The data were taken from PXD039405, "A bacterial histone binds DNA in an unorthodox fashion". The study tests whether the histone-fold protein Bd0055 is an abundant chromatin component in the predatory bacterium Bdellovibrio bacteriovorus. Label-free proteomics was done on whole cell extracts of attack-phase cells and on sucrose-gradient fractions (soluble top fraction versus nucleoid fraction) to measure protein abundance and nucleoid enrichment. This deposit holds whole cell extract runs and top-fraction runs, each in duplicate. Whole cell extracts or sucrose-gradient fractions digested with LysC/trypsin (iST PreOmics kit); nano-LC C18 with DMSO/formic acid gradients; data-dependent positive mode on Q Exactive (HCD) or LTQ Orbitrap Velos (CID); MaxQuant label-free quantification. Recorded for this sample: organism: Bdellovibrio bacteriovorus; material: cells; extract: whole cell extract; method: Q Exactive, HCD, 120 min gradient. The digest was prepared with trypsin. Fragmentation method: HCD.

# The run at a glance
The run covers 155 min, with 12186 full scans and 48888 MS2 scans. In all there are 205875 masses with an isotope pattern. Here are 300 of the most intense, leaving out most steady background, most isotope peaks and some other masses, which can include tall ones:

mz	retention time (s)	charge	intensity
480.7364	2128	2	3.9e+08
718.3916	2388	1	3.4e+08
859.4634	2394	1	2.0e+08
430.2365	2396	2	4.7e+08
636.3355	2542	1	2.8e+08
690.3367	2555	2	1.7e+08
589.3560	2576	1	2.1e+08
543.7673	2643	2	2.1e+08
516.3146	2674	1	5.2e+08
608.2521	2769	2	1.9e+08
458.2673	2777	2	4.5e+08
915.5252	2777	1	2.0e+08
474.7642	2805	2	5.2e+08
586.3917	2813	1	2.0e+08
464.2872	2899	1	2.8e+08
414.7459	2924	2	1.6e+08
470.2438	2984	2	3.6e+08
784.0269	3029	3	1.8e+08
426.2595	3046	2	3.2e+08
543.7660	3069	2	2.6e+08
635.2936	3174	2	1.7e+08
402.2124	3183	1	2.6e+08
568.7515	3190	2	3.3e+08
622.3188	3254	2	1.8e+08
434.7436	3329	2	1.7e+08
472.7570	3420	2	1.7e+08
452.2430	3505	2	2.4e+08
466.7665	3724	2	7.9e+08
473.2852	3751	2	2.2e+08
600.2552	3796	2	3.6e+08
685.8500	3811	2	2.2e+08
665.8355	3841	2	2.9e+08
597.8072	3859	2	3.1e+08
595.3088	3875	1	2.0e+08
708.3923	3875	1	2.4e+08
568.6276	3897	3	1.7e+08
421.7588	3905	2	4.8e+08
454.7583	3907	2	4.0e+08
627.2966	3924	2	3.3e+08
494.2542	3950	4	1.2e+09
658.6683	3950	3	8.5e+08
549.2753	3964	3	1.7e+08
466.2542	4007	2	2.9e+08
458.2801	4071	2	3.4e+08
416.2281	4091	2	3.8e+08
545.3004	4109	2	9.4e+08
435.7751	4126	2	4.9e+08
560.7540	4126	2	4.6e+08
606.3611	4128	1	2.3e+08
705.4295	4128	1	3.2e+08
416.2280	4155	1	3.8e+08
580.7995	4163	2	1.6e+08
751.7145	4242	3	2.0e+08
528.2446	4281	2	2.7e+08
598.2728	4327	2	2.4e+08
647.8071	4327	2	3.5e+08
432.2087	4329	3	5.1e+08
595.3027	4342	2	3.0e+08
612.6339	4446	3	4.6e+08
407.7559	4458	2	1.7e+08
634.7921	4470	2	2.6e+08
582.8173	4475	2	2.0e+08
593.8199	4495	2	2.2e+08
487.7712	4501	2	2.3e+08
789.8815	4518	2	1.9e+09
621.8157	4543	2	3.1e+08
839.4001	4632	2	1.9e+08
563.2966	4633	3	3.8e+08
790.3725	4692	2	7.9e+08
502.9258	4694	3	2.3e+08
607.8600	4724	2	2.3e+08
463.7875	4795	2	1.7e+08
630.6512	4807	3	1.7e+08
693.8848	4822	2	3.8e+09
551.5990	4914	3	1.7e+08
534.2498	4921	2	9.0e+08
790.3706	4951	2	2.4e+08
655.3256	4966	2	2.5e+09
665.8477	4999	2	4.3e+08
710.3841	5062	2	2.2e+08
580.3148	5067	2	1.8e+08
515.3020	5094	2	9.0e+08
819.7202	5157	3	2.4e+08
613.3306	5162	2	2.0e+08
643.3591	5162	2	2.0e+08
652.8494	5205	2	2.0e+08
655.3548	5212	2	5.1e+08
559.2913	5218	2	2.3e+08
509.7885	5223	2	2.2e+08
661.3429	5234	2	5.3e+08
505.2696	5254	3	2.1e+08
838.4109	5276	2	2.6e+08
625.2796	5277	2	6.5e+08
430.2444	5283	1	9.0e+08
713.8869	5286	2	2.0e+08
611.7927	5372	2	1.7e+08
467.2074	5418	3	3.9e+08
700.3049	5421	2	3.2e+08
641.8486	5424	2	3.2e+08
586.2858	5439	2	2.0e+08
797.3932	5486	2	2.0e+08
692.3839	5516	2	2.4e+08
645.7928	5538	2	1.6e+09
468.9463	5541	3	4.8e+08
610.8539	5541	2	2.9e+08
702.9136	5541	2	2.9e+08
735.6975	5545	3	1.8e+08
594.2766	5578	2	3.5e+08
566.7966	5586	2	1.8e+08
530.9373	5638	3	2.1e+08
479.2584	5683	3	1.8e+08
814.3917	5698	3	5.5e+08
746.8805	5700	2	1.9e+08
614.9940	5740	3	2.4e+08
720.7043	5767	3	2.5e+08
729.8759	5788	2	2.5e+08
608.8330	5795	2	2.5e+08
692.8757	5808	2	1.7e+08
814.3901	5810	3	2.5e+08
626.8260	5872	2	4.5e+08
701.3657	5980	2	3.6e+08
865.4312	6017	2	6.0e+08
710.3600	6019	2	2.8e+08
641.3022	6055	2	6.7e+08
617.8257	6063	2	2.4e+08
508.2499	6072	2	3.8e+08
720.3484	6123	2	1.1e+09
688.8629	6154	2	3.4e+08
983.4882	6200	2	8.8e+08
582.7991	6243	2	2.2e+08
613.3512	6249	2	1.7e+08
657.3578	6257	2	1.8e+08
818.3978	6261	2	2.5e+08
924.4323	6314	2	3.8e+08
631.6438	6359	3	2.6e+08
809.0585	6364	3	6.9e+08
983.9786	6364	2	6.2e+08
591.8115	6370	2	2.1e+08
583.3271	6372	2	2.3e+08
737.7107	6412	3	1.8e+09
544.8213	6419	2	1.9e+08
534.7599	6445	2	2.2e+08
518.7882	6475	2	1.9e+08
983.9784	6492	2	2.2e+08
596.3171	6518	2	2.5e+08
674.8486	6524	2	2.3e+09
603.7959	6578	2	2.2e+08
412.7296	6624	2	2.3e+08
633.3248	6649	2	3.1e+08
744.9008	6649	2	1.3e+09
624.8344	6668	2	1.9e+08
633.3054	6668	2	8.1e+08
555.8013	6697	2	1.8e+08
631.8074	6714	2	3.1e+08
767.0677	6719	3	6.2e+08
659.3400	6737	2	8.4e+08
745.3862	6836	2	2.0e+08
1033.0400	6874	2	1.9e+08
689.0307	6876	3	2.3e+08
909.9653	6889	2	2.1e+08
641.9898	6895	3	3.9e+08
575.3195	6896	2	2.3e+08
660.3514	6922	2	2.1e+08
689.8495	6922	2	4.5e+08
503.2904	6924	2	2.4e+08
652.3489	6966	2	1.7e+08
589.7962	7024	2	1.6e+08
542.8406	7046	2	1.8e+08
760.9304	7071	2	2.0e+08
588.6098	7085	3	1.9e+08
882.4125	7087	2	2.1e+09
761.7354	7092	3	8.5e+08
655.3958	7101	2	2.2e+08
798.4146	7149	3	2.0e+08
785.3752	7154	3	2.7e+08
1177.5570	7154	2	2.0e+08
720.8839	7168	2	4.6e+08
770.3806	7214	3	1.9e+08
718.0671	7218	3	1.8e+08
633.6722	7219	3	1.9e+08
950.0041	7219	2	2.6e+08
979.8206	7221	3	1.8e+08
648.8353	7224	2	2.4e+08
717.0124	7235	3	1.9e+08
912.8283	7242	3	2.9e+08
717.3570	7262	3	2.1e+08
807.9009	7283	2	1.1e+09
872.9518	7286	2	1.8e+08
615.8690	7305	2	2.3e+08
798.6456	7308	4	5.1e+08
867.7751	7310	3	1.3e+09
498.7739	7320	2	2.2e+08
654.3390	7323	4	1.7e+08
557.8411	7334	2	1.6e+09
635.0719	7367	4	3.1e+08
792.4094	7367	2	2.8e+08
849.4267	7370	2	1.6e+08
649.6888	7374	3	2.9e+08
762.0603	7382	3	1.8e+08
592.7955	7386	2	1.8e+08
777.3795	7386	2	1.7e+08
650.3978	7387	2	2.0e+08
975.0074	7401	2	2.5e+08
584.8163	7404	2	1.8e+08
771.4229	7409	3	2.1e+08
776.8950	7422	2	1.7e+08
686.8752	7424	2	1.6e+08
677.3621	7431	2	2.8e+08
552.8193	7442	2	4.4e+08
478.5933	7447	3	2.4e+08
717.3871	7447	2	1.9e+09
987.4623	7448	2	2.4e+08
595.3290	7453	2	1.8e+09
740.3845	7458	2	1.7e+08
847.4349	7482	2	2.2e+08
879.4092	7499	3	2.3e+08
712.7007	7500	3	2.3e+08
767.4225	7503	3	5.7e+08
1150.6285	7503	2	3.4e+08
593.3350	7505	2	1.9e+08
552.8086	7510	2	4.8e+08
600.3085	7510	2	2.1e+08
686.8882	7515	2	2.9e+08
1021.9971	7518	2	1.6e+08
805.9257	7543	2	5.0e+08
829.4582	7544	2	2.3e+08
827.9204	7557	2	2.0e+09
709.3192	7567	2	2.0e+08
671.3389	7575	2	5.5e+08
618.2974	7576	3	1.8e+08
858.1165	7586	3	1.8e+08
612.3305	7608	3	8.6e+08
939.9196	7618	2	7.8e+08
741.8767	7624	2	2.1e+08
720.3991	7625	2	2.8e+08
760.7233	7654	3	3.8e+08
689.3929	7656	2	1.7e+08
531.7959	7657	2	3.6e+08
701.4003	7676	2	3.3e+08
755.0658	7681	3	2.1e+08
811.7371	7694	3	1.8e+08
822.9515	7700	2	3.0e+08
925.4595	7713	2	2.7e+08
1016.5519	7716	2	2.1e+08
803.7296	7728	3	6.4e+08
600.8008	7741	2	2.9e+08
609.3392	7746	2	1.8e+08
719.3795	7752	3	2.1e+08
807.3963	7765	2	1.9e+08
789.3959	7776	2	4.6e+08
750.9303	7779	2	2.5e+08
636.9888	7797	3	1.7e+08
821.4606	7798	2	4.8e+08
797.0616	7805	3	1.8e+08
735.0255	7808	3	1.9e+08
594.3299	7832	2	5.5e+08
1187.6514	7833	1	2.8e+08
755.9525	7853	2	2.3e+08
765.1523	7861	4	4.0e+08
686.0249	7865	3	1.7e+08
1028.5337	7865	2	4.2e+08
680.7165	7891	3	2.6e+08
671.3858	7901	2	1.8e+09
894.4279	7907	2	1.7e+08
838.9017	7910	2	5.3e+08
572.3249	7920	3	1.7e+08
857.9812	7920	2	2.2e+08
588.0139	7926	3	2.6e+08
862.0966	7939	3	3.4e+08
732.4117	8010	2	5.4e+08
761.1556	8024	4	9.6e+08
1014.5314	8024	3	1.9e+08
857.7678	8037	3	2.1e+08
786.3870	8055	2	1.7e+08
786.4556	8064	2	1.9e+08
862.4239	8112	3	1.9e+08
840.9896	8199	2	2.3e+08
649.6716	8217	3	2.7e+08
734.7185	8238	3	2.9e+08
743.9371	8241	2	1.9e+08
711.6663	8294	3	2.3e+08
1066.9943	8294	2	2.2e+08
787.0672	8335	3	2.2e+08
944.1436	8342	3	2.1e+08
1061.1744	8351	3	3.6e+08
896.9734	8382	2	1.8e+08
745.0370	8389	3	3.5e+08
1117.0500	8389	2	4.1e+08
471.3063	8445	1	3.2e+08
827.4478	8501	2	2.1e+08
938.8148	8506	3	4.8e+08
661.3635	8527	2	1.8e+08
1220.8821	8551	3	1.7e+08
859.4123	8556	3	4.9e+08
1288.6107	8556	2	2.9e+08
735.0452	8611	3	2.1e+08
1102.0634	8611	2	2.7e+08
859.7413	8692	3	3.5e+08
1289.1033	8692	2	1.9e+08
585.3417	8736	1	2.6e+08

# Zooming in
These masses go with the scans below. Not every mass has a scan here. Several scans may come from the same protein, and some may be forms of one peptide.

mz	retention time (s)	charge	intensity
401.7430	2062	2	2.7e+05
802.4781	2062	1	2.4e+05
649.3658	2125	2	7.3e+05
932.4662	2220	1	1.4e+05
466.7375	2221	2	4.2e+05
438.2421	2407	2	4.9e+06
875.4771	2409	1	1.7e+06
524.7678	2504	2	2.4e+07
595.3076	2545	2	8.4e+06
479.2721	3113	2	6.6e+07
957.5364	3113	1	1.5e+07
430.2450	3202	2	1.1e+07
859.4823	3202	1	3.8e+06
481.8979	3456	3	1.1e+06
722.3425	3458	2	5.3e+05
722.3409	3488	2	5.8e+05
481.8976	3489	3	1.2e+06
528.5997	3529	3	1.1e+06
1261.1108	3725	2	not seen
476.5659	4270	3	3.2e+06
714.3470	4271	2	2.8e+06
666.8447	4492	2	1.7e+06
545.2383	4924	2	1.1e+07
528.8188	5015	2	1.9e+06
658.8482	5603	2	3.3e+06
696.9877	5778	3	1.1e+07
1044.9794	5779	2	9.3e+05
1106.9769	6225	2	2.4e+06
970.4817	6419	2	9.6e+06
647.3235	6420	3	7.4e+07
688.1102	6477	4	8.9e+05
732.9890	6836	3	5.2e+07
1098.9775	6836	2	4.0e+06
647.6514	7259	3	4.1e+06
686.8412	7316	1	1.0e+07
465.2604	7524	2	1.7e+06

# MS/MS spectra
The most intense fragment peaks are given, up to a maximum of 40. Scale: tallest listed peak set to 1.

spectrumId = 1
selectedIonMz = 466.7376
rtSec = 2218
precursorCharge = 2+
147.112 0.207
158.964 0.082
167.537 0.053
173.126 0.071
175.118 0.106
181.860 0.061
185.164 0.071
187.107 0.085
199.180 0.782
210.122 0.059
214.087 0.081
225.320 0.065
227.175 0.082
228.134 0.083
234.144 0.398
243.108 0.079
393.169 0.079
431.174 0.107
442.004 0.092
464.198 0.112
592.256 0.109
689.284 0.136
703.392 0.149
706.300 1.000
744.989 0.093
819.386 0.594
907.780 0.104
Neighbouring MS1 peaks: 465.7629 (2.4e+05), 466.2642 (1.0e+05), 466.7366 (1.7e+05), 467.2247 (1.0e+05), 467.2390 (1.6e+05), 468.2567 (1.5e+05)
Match: ILNQDDSK
Reliability: secure, 99%
Protein: Large ribosomal subunit protein bL28 (rpmB, A0A1Z3NAV2)
Peak assignments:
706.30 y6
199.18 a2
819.39 y7
234.14 y2
147.11 y1
464.20 y4
592.26 y5
228.13 int LN
227.18 b2
243.11 int NQ

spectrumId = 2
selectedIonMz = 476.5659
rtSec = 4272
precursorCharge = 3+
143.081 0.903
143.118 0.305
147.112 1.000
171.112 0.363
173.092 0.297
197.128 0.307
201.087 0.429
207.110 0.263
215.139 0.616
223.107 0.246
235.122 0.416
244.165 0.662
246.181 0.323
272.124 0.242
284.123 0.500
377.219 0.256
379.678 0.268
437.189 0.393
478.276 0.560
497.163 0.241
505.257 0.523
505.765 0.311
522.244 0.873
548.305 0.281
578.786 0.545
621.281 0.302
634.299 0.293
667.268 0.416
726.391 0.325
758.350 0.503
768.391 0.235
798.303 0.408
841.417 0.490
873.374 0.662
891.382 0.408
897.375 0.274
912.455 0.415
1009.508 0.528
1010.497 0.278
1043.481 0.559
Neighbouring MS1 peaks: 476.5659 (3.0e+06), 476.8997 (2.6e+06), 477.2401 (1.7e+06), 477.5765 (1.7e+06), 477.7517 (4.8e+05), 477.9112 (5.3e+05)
Match: AAELGLDHEDMVK
Reliability: secure, 99%
Protein: Cytidylate kinase (cmk, Q6MP09)
Peak assignments:
147.11 y1
143.08 b2
522.24 y9^2
873.37 y7
1043.48 y9
578.79 y10^2
758.35 y6
201.09 int AE
437.19 y7^2
246.18 y2
173.09 int AE-CO
634.30 y11-H2O^2
379.68 y6^2
377.22 y3
272.12 b3
497.16 int DHED
Likely interfering peptide: IGSYPADFTPHPK [z=3] - b2 171.11, y2 244.17, y4 478.28, y6 726.39, y7 841.42, y8 912.46, y9 1009.51

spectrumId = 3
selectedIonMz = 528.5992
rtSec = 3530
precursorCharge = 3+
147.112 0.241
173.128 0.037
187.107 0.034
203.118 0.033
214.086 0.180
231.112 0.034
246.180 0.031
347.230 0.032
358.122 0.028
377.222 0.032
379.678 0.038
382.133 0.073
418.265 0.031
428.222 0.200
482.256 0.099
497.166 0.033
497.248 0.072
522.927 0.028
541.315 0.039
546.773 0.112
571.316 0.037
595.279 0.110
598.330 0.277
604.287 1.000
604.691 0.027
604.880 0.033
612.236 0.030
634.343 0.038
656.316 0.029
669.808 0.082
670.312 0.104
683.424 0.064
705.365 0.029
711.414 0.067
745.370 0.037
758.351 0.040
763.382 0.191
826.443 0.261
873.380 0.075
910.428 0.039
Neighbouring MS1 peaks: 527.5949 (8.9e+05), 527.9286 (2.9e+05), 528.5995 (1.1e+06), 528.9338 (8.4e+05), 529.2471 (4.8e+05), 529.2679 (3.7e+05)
Against scan 2, the neutral mass is about 156.10 Da heavier. The peaks in common include scan 2's y1, y2, y3, y6, y6^2 and y7. Shifted by that mass: that scan's b3 to 428.22 (b4 here).
Match: RAAELGLDHEDMVK
Reliability: secure, 99%
Protein: Cytidylate kinase (cmk, Q6MP09)
Peak assignments:
604.29 b11^2
598.33 b6
826.44 b8
147.11 y1
428.22 b4
546.77 b10^2
595.28 b11-H2O^2
670.31 y12-NH3^2
482.26 b9^2
669.81 b12^2
873.38 y7
382.13 int DHE
711.41 b7
758.35 y6
541.32 b5
379.68 y6^2
377.22 y3
246.18 y2
522.93 precursor-NH3^3

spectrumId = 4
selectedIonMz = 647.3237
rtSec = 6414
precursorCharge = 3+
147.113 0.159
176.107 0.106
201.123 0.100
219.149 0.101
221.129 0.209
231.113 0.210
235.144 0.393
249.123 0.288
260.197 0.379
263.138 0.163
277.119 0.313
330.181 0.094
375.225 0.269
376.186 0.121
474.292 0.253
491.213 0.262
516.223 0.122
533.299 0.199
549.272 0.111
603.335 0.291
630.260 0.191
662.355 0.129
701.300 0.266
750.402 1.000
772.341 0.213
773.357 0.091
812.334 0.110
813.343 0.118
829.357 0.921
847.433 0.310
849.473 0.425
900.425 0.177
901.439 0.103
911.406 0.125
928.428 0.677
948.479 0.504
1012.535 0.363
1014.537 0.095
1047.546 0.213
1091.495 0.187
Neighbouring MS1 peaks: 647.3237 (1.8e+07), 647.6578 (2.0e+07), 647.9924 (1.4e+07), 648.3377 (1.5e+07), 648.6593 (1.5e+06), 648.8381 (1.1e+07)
Match: NTYHNAAGVYVFEVDLK
Reliability: secure, 99%
Protein: Large ribosomal subunit protein uL23 (rplW, Q6MJ16)
Peak assignments:
750.40 y6
829.36 b8
928.43 b9
849.47 y7
235.14 int VY-CO
260.20 y2
1012.54 y8
277.12 int FE
603.34 y5
249.12 int FE-CO
375.23 y3
701.30 b6
491.21 int FEVD
474.29 y4
772.34 b7
630.26 b5
1091.50 b10
263.14 int VY
147.11 y1
911.41 b9-NH3
516.22 b4
376.19 int VFE
812.33 b8-NH3

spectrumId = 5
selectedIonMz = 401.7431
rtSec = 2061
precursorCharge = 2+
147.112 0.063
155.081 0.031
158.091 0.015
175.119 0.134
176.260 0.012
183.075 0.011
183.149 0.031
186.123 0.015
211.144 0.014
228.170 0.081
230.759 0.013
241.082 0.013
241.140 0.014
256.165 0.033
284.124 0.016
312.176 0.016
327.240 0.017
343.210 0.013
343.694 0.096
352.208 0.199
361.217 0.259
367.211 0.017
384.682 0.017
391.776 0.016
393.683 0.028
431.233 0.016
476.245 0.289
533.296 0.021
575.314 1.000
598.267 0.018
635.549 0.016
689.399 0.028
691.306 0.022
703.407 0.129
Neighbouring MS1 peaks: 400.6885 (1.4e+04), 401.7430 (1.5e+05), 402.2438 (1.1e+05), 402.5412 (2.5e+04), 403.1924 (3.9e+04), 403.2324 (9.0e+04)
Match: VKVDSVR
Reliability: secure, 98%
Protein: Large ribosomal subunit protein uL23 (rplW, Q6MJ16)
Peak assignments:
575.31 y5
476.25 y4
361.22 y3
352.21 y6^2
175.12 y1
703.41 y6
343.69 y6-NH3^2
228.17 b2
327.24 b3
158.09 y1-NH3
211.14 b2-NH3
343.21 y3-H2O

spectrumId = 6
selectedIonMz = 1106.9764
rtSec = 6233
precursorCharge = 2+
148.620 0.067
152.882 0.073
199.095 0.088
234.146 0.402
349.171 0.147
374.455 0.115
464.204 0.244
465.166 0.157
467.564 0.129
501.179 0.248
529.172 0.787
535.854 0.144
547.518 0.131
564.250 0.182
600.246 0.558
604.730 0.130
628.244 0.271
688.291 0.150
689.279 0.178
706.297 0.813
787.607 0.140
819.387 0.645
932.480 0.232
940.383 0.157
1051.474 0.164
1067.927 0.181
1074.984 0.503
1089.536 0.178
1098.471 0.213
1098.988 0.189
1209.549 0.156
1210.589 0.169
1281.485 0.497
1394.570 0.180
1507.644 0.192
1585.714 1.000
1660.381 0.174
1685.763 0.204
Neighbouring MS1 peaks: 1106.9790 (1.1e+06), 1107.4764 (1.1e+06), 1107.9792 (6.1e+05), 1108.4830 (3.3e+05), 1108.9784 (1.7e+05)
Match: DM(+31.99)EHVGGFDNFILNQDDSK
Reliability: outside chance, 30%
Alternative assignments: something else (favoured, 70%)
Protein: Large ribosomal subunit protein bL28 (rpmB, A0A1Z3NAV2), if the peptide is right
Peak assignments:
706.30 y6
819.39 y7
1281.49 b11
234.15 y2
464.20 y4
932.48 y8
1098.47 precursor-NH3^2
1507.64 b13
1394.57 b12
689.28 y6-NH3
688.29 y6-H2O
349.17 y3

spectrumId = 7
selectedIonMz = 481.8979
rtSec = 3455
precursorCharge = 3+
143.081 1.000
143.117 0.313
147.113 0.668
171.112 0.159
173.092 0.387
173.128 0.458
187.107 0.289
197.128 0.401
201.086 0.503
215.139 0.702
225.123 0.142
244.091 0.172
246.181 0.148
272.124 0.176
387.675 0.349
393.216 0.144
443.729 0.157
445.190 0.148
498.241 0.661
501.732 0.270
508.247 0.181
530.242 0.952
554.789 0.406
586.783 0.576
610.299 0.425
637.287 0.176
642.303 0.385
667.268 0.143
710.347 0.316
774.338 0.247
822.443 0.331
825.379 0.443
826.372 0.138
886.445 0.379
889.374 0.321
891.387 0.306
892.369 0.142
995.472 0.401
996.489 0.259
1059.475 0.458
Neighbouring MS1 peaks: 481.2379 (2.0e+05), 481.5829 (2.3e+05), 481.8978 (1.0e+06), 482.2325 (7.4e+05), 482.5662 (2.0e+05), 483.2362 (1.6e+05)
Compared with scan 2, this peptide measures about 16.00 Da heavier. The peaks in common include that scan's b2, b3, y1 and y2. Shifted by that mass, divided by the ion's charge: scan 2's y3 to 393.22, y6 to 774.34, y6^2 to 387.68, y7 to 889.37, y7^2 to 445.19.
Match: AAELGLDHEDM(+15.99)VK
Reliability: secure, 99%
Protein: Cytidylate kinase (cmk, Q6MP09)
Peak assignments:
143.08 b2
530.24 y9^2
147.11 y1
498.24 y9-CH4SO^2
586.78 y10^2
201.09 int AE
1059.48 y9
825.38 y7-CH4SO
173.09 int AE-CO
642.30 y11-H2O^2
387.68 y6^2
889.37 y7
710.35 y6-CH4SO
143.12 int LG-CO
501.73 y8^2
774.34 y6
508.25 y4
637.29 y5
272.12 b3
171.11 int LG
246.18 y2
445.19 y7^2
393.22 y3

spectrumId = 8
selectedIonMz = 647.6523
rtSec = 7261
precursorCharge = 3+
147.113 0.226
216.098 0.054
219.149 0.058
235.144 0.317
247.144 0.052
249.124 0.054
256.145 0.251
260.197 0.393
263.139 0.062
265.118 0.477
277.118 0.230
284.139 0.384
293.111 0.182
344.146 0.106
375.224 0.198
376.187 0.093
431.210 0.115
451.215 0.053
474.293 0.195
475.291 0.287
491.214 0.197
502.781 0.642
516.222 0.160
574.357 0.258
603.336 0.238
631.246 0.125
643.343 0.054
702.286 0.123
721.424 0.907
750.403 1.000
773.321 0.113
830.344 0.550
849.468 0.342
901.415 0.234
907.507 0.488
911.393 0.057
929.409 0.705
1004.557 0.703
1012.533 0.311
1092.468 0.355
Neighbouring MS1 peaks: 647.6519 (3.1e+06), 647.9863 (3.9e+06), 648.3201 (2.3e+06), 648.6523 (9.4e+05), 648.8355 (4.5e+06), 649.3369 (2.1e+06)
Against scan 4, the neutral mass is about 0.99 Da heavier. Recurring here: scan 4's y1, y2, y3, y4, y5, y6, y7 and y8. Moved by the same mass: that scan's b5 to 631.25, b6 to 702.29, b7 to 773.32, b8 to 830.34, b9 to 929.41.
Match: NTYHN(+0.98)AAGVYVFEVDLK
Reliability: probable, 90%
Alternative assignments: N(+0.98)TYHNAAGVYVFEVDLK (outside chance, 5%)
The doubt is over which residue is modified.
Protein: Large ribosomal subunit protein uL23 (rplW, Q6MJ16)
Peak assignments (best match):
750.40 y6
929.41 b9
830.34 b8
265.12 int TY
260.20 y2
1092.47 b10
849.47 y7
235.14 int VY-CO
1012.53 y8
603.34 y5
901.42 a9
277.12 int FE
147.11 y1
375.22 y3
491.21 int FEVD
474.29 y4
516.22 b4
631.25 b5
702.29 b6
773.32 b7
344.15 int EVD
376.19 int VFE
263.14 int VY
219.15 int VF-CO
911.39 b9-H2O
249.12 int FE-CO
216.10 b2
247.14 int VF

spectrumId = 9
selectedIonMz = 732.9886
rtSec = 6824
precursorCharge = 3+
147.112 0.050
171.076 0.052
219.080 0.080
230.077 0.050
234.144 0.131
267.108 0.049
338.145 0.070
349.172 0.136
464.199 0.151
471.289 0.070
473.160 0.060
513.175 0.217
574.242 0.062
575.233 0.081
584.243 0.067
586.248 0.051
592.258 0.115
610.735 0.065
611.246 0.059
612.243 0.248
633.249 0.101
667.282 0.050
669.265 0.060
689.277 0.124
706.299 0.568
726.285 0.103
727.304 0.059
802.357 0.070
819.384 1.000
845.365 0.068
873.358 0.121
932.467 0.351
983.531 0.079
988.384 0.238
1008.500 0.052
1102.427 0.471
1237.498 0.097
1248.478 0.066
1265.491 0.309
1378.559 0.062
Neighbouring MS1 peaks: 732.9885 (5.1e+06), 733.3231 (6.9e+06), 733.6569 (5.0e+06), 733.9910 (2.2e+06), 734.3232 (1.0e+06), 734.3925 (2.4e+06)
Against scan 1, this peptide measures about 1264.48 Da heavier. The peaks in common include scan 1's y1, y2, y4, y5, y6 and y7.
Match: DM(+15.99)EHVGGFDNFILNQDDSK
Reliability: probable, 90%
Protein: Large ribosomal subunit protein bL28 (rpmB, A0A1Z3NAV2)
Peak assignments:
819.38 y7
706.30 y6
932.47 y8
1265.49 b11
464.20 y4
349.17 y3
234.14 y2
689.28 y6-NH3
592.26 y5
633.25 b11^2
1237.50 a11
575.23 y5-NH3
802.36 y7-NH3
574.24 y5-H2O
1378.56 b12
473.16 int NQDD
230.08 int DN
147.11 y1
267.11 int EH

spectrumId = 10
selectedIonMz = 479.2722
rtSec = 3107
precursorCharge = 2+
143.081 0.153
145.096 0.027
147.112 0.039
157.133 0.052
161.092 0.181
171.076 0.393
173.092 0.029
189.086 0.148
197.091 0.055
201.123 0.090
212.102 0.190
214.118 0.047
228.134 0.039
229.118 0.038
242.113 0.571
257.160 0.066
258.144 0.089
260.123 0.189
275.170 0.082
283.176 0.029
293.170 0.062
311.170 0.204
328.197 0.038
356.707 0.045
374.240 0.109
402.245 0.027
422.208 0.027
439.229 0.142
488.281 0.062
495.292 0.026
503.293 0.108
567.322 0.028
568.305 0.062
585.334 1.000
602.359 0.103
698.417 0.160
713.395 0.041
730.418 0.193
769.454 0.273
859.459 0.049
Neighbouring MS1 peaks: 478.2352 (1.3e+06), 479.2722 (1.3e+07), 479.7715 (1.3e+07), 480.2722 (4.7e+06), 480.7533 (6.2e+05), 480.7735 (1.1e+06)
Match: STALPNVQK
Reliability: secure, 99%
Protein: Large ribosomal subunit protein bL28 (rpmB, A0A1Z3NAV2)
Peak assignments:
585.33 y5
242.11 b3-H2O
171.08 b2-H2O
769.45 y7
311.17 int PNV
212.10 int PN
260.12 b3
161.09 a2
698.42 y6
189.09 b2
439.23 int PNVQ
374.24 y3
258.14 y2-NH3
275.17 y2
257.16 y2-H2O
568.31 y5-NH3
293.17 y5^2
488.28 y4
214.12 int NV
228.13 int VQ
147.11 y1
173.09 int TA
145.10 int TA-CO

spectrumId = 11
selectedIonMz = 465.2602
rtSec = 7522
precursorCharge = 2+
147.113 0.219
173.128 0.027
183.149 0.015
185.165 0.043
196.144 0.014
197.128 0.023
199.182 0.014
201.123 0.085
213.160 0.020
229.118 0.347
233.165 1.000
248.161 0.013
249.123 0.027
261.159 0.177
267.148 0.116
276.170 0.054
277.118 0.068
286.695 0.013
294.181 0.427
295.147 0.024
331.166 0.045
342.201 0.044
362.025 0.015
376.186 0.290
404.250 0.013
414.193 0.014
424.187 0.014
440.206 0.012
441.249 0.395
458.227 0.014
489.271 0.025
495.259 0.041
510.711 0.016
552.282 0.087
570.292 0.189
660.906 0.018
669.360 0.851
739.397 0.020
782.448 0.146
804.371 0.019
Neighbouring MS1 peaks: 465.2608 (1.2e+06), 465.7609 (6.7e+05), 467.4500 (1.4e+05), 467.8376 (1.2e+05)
Match: FIVEFFK
Reliability: secure, 99%
Protein: Uncharacterized protein (Bd1909, Q6MLU5)
Peak assignments:
233.17 a2
669.36 y5
294.18 y2
441.25 y3
229.12 int VE
376.19 int VEF
147.11 y1
570.29 y4
261.16 b2
782.45 y6
552.28 y4-H2O
201.12 int VE-CO
277.12 int EF
276.17 y2-H2O
342.20 int IVE
185.17 int IV-CO
249.12 int EF-CO
489.27 b4
213.16 int IV
424.19 int EFF

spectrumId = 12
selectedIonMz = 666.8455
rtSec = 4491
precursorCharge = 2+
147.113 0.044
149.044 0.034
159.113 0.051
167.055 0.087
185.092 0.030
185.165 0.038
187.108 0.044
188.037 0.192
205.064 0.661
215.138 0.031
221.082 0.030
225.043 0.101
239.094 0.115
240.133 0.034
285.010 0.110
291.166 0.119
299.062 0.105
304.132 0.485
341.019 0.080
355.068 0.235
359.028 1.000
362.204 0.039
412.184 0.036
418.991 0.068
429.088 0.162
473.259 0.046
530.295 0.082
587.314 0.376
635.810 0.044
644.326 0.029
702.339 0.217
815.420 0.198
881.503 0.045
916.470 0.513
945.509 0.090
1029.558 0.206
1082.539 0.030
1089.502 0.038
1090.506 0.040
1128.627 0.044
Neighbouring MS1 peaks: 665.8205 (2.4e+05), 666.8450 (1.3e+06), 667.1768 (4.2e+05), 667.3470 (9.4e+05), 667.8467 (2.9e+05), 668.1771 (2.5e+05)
Match: GM(+15.99)VITIDGPAASGK
Reliability: secure, 99%
Protein: Cytidylate kinase (cmk, Q6MP09)
Peak assignments:
205.06 b2
916.47 y10
304.13 b3
587.31 y7
702.34 y8
1029.56 y11
815.42 y9
291.17 y3
530.30 y6
187.11 y2-NH3
1128.63 y12
147.11 y1
362.20 y4
240.13 b3-CH4SO
215.14 int IT

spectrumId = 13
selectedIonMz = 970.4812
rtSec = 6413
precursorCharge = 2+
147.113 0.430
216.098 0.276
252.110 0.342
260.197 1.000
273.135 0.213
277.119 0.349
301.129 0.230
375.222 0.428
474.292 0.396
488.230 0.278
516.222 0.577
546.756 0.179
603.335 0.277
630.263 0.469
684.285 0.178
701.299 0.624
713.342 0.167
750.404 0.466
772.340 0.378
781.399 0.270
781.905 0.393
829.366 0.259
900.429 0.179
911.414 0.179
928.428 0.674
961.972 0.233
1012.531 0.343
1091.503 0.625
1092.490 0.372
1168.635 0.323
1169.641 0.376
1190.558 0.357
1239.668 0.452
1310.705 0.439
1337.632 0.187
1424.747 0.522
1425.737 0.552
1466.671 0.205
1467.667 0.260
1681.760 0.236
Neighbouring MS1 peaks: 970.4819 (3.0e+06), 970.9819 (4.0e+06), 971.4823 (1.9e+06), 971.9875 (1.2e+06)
The same neutral mass as scan 4, at another charge and at about the same time. Recurring here: that scan's b10, y1, y2, y3, y4, y5, y6 and y8.
Match: NTYHNAAGVYVFEVDLK
Reliability: secure, 99%
Protein: Large ribosomal subunit protein uL23 (rplW, Q6MJ16)
Peak assignments:
260.20 y2
928.43 b9
1091.50 b10
701.30 b6
516.22 b4
1424.75 y13
630.26 b5
750.40 y6
1239.67 y11
1310.71 y12
147.11 y1
375.22 y3
474.29 y4
781.91 y14^2 13C
772.34 b7
1169.64 y10 13C
1190.56 b11
277.12 int FE
1012.53 y8
252.11 int HN
1168.64 y10
603.34 y5
216.10 b2
781.40 y14^2
1467.67 b13 13C
829.37 b8
961.97 precursor-NH3^2
301.13 int YH
273.14 int YH-CO
1466.67 b13
1337.63 b12
911.41 b9-NH3
900.43 a9
684.29 b6-NH3

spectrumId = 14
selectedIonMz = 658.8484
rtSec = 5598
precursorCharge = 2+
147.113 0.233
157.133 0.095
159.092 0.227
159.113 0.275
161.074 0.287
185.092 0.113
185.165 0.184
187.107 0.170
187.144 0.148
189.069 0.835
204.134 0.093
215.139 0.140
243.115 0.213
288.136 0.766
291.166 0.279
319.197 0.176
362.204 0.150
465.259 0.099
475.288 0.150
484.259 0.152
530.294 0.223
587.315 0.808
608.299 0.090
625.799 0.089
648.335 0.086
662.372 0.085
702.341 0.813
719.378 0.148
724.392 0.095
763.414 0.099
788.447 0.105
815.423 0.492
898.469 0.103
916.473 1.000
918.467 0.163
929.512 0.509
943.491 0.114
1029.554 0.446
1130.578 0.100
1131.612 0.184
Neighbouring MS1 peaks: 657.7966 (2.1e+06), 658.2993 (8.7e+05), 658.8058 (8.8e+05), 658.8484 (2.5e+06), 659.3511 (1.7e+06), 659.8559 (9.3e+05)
Against scan 12, this peptide measures about 15.99 Da lighter. Recurring here: scan 12's y3, y4, y6, y7, y8, y9, y10 and y11. Shifted by that mass: scan 12's b2 to 189.07, b3 to 288.14.
Match: GMVITIDGPAASGK
Reliability: secure, 99%
Protein: Cytidylate kinase (cmk, Q6MP09)
Peak assignments:
916.47 y10
189.07 b2
702.34 y8
587.32 y7
288.14 b3
815.42 y9
1029.55 y11
161.07 a2
291.17 y3
147.11 y1
530.29 y6
187.11 y2-NH3
484.26 b5-H2O
362.20 y4
187.14 int IT-CO
215.14 int IT
898.47 y10-H2O
204.13 y2

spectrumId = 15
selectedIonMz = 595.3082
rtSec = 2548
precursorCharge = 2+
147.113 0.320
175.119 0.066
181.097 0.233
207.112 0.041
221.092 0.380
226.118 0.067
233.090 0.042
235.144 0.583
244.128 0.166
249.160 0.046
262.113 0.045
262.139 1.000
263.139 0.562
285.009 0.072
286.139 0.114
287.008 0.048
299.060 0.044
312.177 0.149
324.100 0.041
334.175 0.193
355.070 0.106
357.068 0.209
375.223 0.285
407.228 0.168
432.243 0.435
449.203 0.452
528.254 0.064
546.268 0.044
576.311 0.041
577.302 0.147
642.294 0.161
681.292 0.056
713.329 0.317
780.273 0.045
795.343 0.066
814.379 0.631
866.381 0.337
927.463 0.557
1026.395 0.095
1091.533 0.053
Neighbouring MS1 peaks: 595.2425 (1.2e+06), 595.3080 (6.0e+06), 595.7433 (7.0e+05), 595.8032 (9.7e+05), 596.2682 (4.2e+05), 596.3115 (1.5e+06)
Match: VYLTANSEHR
Reliability: probable, 90%
Protein: Cytidylate kinase (cmk, Q6MP09)
Peak assignments:
814.38 y7
235.14 a2
263.14 b2
927.46 y8
713.33 y6
642.29 y5
312.18 y2
175.12 y1
528.25 y4

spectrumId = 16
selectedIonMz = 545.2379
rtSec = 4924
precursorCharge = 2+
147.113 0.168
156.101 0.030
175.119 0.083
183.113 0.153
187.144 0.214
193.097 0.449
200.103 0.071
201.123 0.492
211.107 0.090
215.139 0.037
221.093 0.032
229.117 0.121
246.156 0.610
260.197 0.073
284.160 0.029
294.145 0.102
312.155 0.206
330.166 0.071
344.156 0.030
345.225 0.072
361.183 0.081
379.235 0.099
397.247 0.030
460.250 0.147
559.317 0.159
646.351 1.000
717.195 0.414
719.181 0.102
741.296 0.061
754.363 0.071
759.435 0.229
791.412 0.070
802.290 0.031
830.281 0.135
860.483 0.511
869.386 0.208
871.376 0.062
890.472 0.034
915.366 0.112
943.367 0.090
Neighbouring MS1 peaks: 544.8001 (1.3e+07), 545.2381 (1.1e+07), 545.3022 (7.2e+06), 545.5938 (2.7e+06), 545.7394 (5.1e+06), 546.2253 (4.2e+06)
Match: no reliable match
Several fragments fit a peptide of similar m/z: EVTISVVDAR [z=2] - y1 175.12, b2 229.12, y2 246.16, b3 330.17, y3 361.18, y4 460.25, y5 559.32, y6 646.35, y7 759.44, y8 860.48

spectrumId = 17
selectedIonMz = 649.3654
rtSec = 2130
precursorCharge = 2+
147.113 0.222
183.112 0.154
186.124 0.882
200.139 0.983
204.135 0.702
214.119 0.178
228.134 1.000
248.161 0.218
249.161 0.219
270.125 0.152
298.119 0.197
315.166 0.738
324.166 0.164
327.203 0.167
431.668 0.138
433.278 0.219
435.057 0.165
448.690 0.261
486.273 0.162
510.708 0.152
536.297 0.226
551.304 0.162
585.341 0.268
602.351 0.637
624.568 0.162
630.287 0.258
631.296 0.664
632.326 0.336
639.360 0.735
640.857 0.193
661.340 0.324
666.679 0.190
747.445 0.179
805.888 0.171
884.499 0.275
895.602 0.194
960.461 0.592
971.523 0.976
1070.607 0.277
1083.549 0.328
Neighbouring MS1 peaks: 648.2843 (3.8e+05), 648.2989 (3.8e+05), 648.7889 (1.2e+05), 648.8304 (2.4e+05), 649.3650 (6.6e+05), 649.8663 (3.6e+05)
Match: NLVSHSNIK(+57.02)TK
Reliability: favoured, 70%
Alternative assignments: NLVSHSNIKTK(+57.02) (outside chance, 20%)
The doubt is over which residue is modified.
Protein: Large ribosomal subunit protein bL28 (rpmB, A0A1Z3NAV2)
Peak assignments (best match):
228.13 b2
200.14 a2
971.52 y8
315.17 int SNI
1070.61 y9
884.50 y7
147.11 y1
433.28 y3
248.16 y2
640.86 precursor-NH3^2
747.45 y6
327.20 b3
324.17 int VSH
551.30 b5
486.27 y8^2

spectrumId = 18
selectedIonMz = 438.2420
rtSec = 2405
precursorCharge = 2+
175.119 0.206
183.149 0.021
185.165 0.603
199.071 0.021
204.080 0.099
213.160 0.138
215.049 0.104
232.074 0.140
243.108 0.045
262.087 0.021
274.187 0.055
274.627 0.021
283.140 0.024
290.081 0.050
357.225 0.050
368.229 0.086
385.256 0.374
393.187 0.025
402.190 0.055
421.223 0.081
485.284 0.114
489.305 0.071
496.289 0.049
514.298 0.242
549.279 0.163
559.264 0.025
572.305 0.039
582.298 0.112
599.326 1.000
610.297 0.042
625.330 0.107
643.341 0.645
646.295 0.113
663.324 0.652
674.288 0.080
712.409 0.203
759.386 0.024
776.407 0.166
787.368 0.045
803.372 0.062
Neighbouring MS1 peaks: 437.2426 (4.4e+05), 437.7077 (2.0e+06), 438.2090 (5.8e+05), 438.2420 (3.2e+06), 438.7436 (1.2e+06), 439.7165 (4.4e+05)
Match: VLNQM(+15.99)VR
Reliability: secure, 99%
Protein: Large ribosomal subunit protein bL28 (rpmB, A0A1Z3NAV2)
Peak assignments:
599.33 y5-CH4SO
663.32 y5
185.17 a2
175.12 y1
712.41 y6-CH4SO
776.41 y6
549.28 y4
213.16 b2
485.28 y4-CH4SO
646.30 y5-NH3
421.22 y3
274.19 y2
357.23 y3-CH4SO
759.39 y6-NH3
Likely interfering peptide: AC(+57.02)EEPIR [z=2] - b2 232.07, y3 385.26, y4 514.30, y5 643.34, y6 803.37

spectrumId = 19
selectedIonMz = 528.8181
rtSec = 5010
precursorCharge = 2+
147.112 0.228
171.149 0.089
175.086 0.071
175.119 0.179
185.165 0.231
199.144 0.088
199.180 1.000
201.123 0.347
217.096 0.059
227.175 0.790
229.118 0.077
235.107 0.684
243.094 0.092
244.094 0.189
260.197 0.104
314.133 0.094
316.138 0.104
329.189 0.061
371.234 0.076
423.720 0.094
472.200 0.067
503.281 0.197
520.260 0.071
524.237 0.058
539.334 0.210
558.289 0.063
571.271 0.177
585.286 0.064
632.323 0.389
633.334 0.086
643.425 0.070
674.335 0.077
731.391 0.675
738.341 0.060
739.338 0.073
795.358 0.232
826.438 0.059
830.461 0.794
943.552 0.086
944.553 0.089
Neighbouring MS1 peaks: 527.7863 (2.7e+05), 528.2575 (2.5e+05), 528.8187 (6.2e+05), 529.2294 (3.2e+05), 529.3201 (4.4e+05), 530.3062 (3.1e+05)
Match: ILVVEDQIK
Reliability: secure, 99%
Protein: DNA-binding response regulator (B9G79_06415, A0A1Z3N709)
Peak assignments:
199.18 a2
830.46 y7
227.18 b2
731.39 y6
632.32 y5
201.12 int VE-CO
147.11 y1
503.28 y4
244.09 int DQ
260.20 y2
171.15 int VV-CO
944.55 y8 13C
199.14 int VV
943.55 y8
229.12 int VE
472.20 int VEDQ

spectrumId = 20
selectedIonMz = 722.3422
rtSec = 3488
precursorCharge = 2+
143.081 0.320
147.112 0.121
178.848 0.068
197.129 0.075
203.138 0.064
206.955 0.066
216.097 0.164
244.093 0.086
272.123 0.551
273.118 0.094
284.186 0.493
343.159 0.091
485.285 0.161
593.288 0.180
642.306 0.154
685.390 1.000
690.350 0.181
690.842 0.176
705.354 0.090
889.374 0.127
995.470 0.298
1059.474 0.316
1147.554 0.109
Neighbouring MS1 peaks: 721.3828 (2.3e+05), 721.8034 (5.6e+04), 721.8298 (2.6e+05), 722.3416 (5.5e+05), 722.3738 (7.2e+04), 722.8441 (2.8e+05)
Same neutral mass as scan 7, in a different charge state. The peaks in common include scan 7's b2, b3, y1, y7 and y9.
Match: AAELGLDHEDM(+15.99)VK
Reliability: probable, 90%
Protein: Cytidylate kinase (cmk, Q6MP09)
Peak assignments:
272.12 b3
143.08 b2
1059.47 y9
995.47 y9-CH4SO
889.37 y7
147.11 y1

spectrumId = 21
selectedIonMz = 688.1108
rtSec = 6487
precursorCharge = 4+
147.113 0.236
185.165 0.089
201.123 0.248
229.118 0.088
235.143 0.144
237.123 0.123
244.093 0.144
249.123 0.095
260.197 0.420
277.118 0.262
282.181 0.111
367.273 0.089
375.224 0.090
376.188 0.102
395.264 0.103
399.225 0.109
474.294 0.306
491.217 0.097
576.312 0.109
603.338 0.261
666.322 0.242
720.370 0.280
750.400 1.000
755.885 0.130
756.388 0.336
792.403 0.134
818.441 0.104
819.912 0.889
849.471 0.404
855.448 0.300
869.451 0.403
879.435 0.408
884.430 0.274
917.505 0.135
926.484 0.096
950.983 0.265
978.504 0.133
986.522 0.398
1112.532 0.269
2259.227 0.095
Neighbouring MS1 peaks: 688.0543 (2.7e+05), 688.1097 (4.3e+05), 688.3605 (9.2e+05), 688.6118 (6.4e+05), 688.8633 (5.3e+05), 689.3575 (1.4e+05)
Relative to scan 4, this peptide measures about 809.46 Da heavier. Recurring here: that scan's y1, y2, y3, y4, y5, y6 and y7.
Match: APLITEK(+57.02)NTYHNAAGVYVFEVDLK
Reliability: uncertain, 60%
Alternative assignments: APLITEKNTYH(+57.02)NAAGVYVFEVDLK (outside chance, 10%); something else (outside chance, 30%)
The doubt is over which residue is modified.
Protein: Large ribosomal subunit protein uL23 (rplW, Q6MJ16), if the peptide is right
Peak assignments (best match):
750.40 y6
819.91 b15^2
260.20 y2
849.47 y7
869.45 b16^2
474.29 y4
720.37 b12^2
950.98 b17^2
277.12 int FE
603.34 y5
201.12 int EV-CO
147.11 y1
792.40 b21^3
755.89 b13^2
282.18 b3
395.26 b4
376.19 int VFE
491.22 int FEVD
249.12 int FE-CO
375.22 y3
367.27 a4
229.12 int EV

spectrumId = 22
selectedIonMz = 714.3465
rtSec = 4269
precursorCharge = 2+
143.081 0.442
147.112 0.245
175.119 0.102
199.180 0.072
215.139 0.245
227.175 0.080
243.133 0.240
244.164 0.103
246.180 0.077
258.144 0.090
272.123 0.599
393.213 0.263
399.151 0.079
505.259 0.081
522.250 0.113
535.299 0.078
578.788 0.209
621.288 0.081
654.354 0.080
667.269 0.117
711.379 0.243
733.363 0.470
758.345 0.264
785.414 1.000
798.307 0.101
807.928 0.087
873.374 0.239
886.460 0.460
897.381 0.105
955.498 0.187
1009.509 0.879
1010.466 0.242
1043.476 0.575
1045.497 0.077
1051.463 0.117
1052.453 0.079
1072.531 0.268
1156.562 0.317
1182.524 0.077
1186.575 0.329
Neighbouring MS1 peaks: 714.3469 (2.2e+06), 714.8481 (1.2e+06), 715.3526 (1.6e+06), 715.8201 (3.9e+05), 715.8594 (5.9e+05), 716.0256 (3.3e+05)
The same neutral mass as scan 2, in a different charge state and at about the same time. Shared peaks include that scan's b2, b3, y1, y2, y6, y7, y9 and y10^2.
Match: AAELGLDHEDMVK
Reliability: secure, 99%
Protein: Cytidylate kinase (cmk, Q6MP09)
Peak assignments:
272.12 b3
1043.48 y9
143.08 b2
1156.56 y10
758.35 y6
147.11 y1
873.37 y7
578.79 y10^2
1051.46 b10
621.29 y5
246.18 y2

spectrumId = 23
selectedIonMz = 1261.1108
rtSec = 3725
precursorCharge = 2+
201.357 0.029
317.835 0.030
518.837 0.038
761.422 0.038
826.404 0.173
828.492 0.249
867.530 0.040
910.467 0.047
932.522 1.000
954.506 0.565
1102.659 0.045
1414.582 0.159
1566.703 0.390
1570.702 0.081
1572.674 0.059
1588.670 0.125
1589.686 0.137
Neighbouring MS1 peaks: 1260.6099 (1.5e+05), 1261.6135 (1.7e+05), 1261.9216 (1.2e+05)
Match: unidentified

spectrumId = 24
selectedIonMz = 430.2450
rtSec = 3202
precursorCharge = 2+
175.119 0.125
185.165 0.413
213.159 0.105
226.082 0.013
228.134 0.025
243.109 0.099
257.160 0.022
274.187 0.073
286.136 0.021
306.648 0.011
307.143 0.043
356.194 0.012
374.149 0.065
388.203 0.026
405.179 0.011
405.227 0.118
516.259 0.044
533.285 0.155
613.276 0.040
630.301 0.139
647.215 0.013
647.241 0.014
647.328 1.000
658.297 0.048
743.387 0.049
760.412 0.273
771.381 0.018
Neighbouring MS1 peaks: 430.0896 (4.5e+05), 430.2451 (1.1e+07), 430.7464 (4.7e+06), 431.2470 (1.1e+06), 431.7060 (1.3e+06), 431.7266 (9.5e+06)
Relative to scan 18, this peptide measures about 15.99 Da lighter. Recurring here: scan 18's b2, y1 and y2. Shifted by that mass: scan 18's y3 to 405.23, y4 to 533.29, y5 to 647.33, y6 to 760.41.
Match: VLNQMVR
Reliability: secure, 99%
Protein: Large ribosomal subunit protein bL28 (rpmB, A0A1Z3NAV2)
Peak assignments:
647.33 y5
185.17 a2
760.41 y6
533.29 y4
630.30 y5-NH3
175.12 y1
405.23 y3
213.16 b2
243.11 int NQ
274.19 y2
374.15 int NQM
743.39 y6-NH3
516.26 y4-NH3
388.20 y3-NH3
228.13 int LN
257.16 y2-NH3
356.19 int LNQ

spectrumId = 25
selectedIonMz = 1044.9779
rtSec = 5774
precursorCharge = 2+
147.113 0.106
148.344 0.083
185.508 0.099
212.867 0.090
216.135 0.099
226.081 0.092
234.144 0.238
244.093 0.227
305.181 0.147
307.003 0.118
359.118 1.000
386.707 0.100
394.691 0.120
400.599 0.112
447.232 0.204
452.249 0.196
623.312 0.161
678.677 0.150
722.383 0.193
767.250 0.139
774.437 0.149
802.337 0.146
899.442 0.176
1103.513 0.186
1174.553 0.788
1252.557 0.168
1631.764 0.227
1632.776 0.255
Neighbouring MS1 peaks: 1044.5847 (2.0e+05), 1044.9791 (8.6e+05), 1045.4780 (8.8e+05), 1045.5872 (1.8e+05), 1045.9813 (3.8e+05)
Match: DQDVTDQIAHEDVGNFASK
Reliability: secure, 99%
Protein: Cytidylate kinase (cmk, Q6MP09)
Peak assignments:
359.12 b3
1174.55 y11
1632.78 y15 13C
234.14 y2
244.09 b2
1631.76 y15
452.25 y4
722.38 y7
1103.51 y10
623.31 y6
305.18 y3
147.11 y1
216.14 y2-H2O
226.08 b2-H2O

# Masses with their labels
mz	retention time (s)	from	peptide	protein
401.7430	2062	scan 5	VKVDSVR	rplW
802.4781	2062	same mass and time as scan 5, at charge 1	VKVDSVR	rplW
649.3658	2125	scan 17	NLVSHSNIK(+57.02)TK (site uncertain)	rpmB
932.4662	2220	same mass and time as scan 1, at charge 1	ILNQDDSK	rpmB
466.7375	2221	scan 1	ILNQDDSK	rpmB
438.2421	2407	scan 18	VLNQM(+15.99)VR	rpmB
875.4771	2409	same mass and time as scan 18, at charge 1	VLNQM(+15.99)VR	rpmB
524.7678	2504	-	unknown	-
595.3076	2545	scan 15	VYLTANSEHR	cmk
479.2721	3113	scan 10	STALPNVQK	rpmB
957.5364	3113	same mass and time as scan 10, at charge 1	STALPNVQK	rpmB
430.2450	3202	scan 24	VLNQMVR	rpmB
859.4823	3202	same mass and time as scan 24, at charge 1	VLNQMVR	rpmB
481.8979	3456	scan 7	AAELGLDHEDM(+15.99)VK	cmk
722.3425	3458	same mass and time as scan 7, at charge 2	AAELGLDHEDM(+15.99)VK	cmk
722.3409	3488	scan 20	AAELGLDHEDM(+15.99)VK	cmk
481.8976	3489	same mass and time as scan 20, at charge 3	AAELGLDHEDM(+15.99)VK	cmk
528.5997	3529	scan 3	RAAELGLDHEDMVK	cmk
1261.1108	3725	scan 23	unknown	-
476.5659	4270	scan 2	AAELGLDHEDMVK	cmk
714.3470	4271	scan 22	AAELGLDHEDMVK	cmk
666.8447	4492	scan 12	GM(+15.99)VITIDGPAASGK	cmk
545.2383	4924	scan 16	unknown	-
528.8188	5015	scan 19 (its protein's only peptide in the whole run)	ILVVEDQIK	DNA-binding response regulator (A0A1Z3N709) (rests on one peptide)
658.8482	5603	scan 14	GMVITIDGPAASGK	cmk
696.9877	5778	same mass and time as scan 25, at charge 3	DQDVTDQIAHEDVGNFASK	cmk
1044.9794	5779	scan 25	DQDVTDQIAHEDVGNFASK	cmk
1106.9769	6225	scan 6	DM(+31.99)EHVGGFDNFILNQDDSK (only a guess)	rpmB, if the peptide is right
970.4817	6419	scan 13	NTYHNAAGVYVFEVDLK	rplW
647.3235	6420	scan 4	NTYHNAAGVYVFEVDLK	rplW
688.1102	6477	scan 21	APLITEK(+57.02)NTYHNAAGVYVFEVDLK (uncertain)	rplW, if the peptide is right
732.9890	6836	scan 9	DM(+15.99)EHVGGFDNFILNQDDSK	rpmB
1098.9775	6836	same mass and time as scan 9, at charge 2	DM(+15.99)EHVGGFDNFILNQDDSK	rpmB
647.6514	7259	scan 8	NTYHN(+0.98)AAGVYVFEVDLK (site uncertain)	rplW
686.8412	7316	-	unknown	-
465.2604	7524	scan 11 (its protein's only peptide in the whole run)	FIVEFFK	Uncharacterized protein (Q6MLU5) (rests on one peptide)

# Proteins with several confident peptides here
- Scans 1, 9, 10, 17, 18 and 24: 5 peptides of Large ribosomal subunit protein bL28 (rpmB, A0A1Z3NAV2). These scans cover residues 15-34, 41-47 and 57-75 of its 95 residues. Scan 6 may belong here too.
- Scans 2, 3, 7, 12, 14, 15, 20, 22 and 25: 5 peptides of Cytidylate kinase (cmk, Q6MP09). These scans cover residues 2-15, 81-99, 143-152 and 156-169 of its 217 residues.
- Scans 4, 5, 8 and 13: 2 peptides of Large ribosomal subunit protein uL23 (rplW, Q6MJ16). These scans cover residues 14-30 and 46-52 of its 92 residues. Scan 21 may belong here too.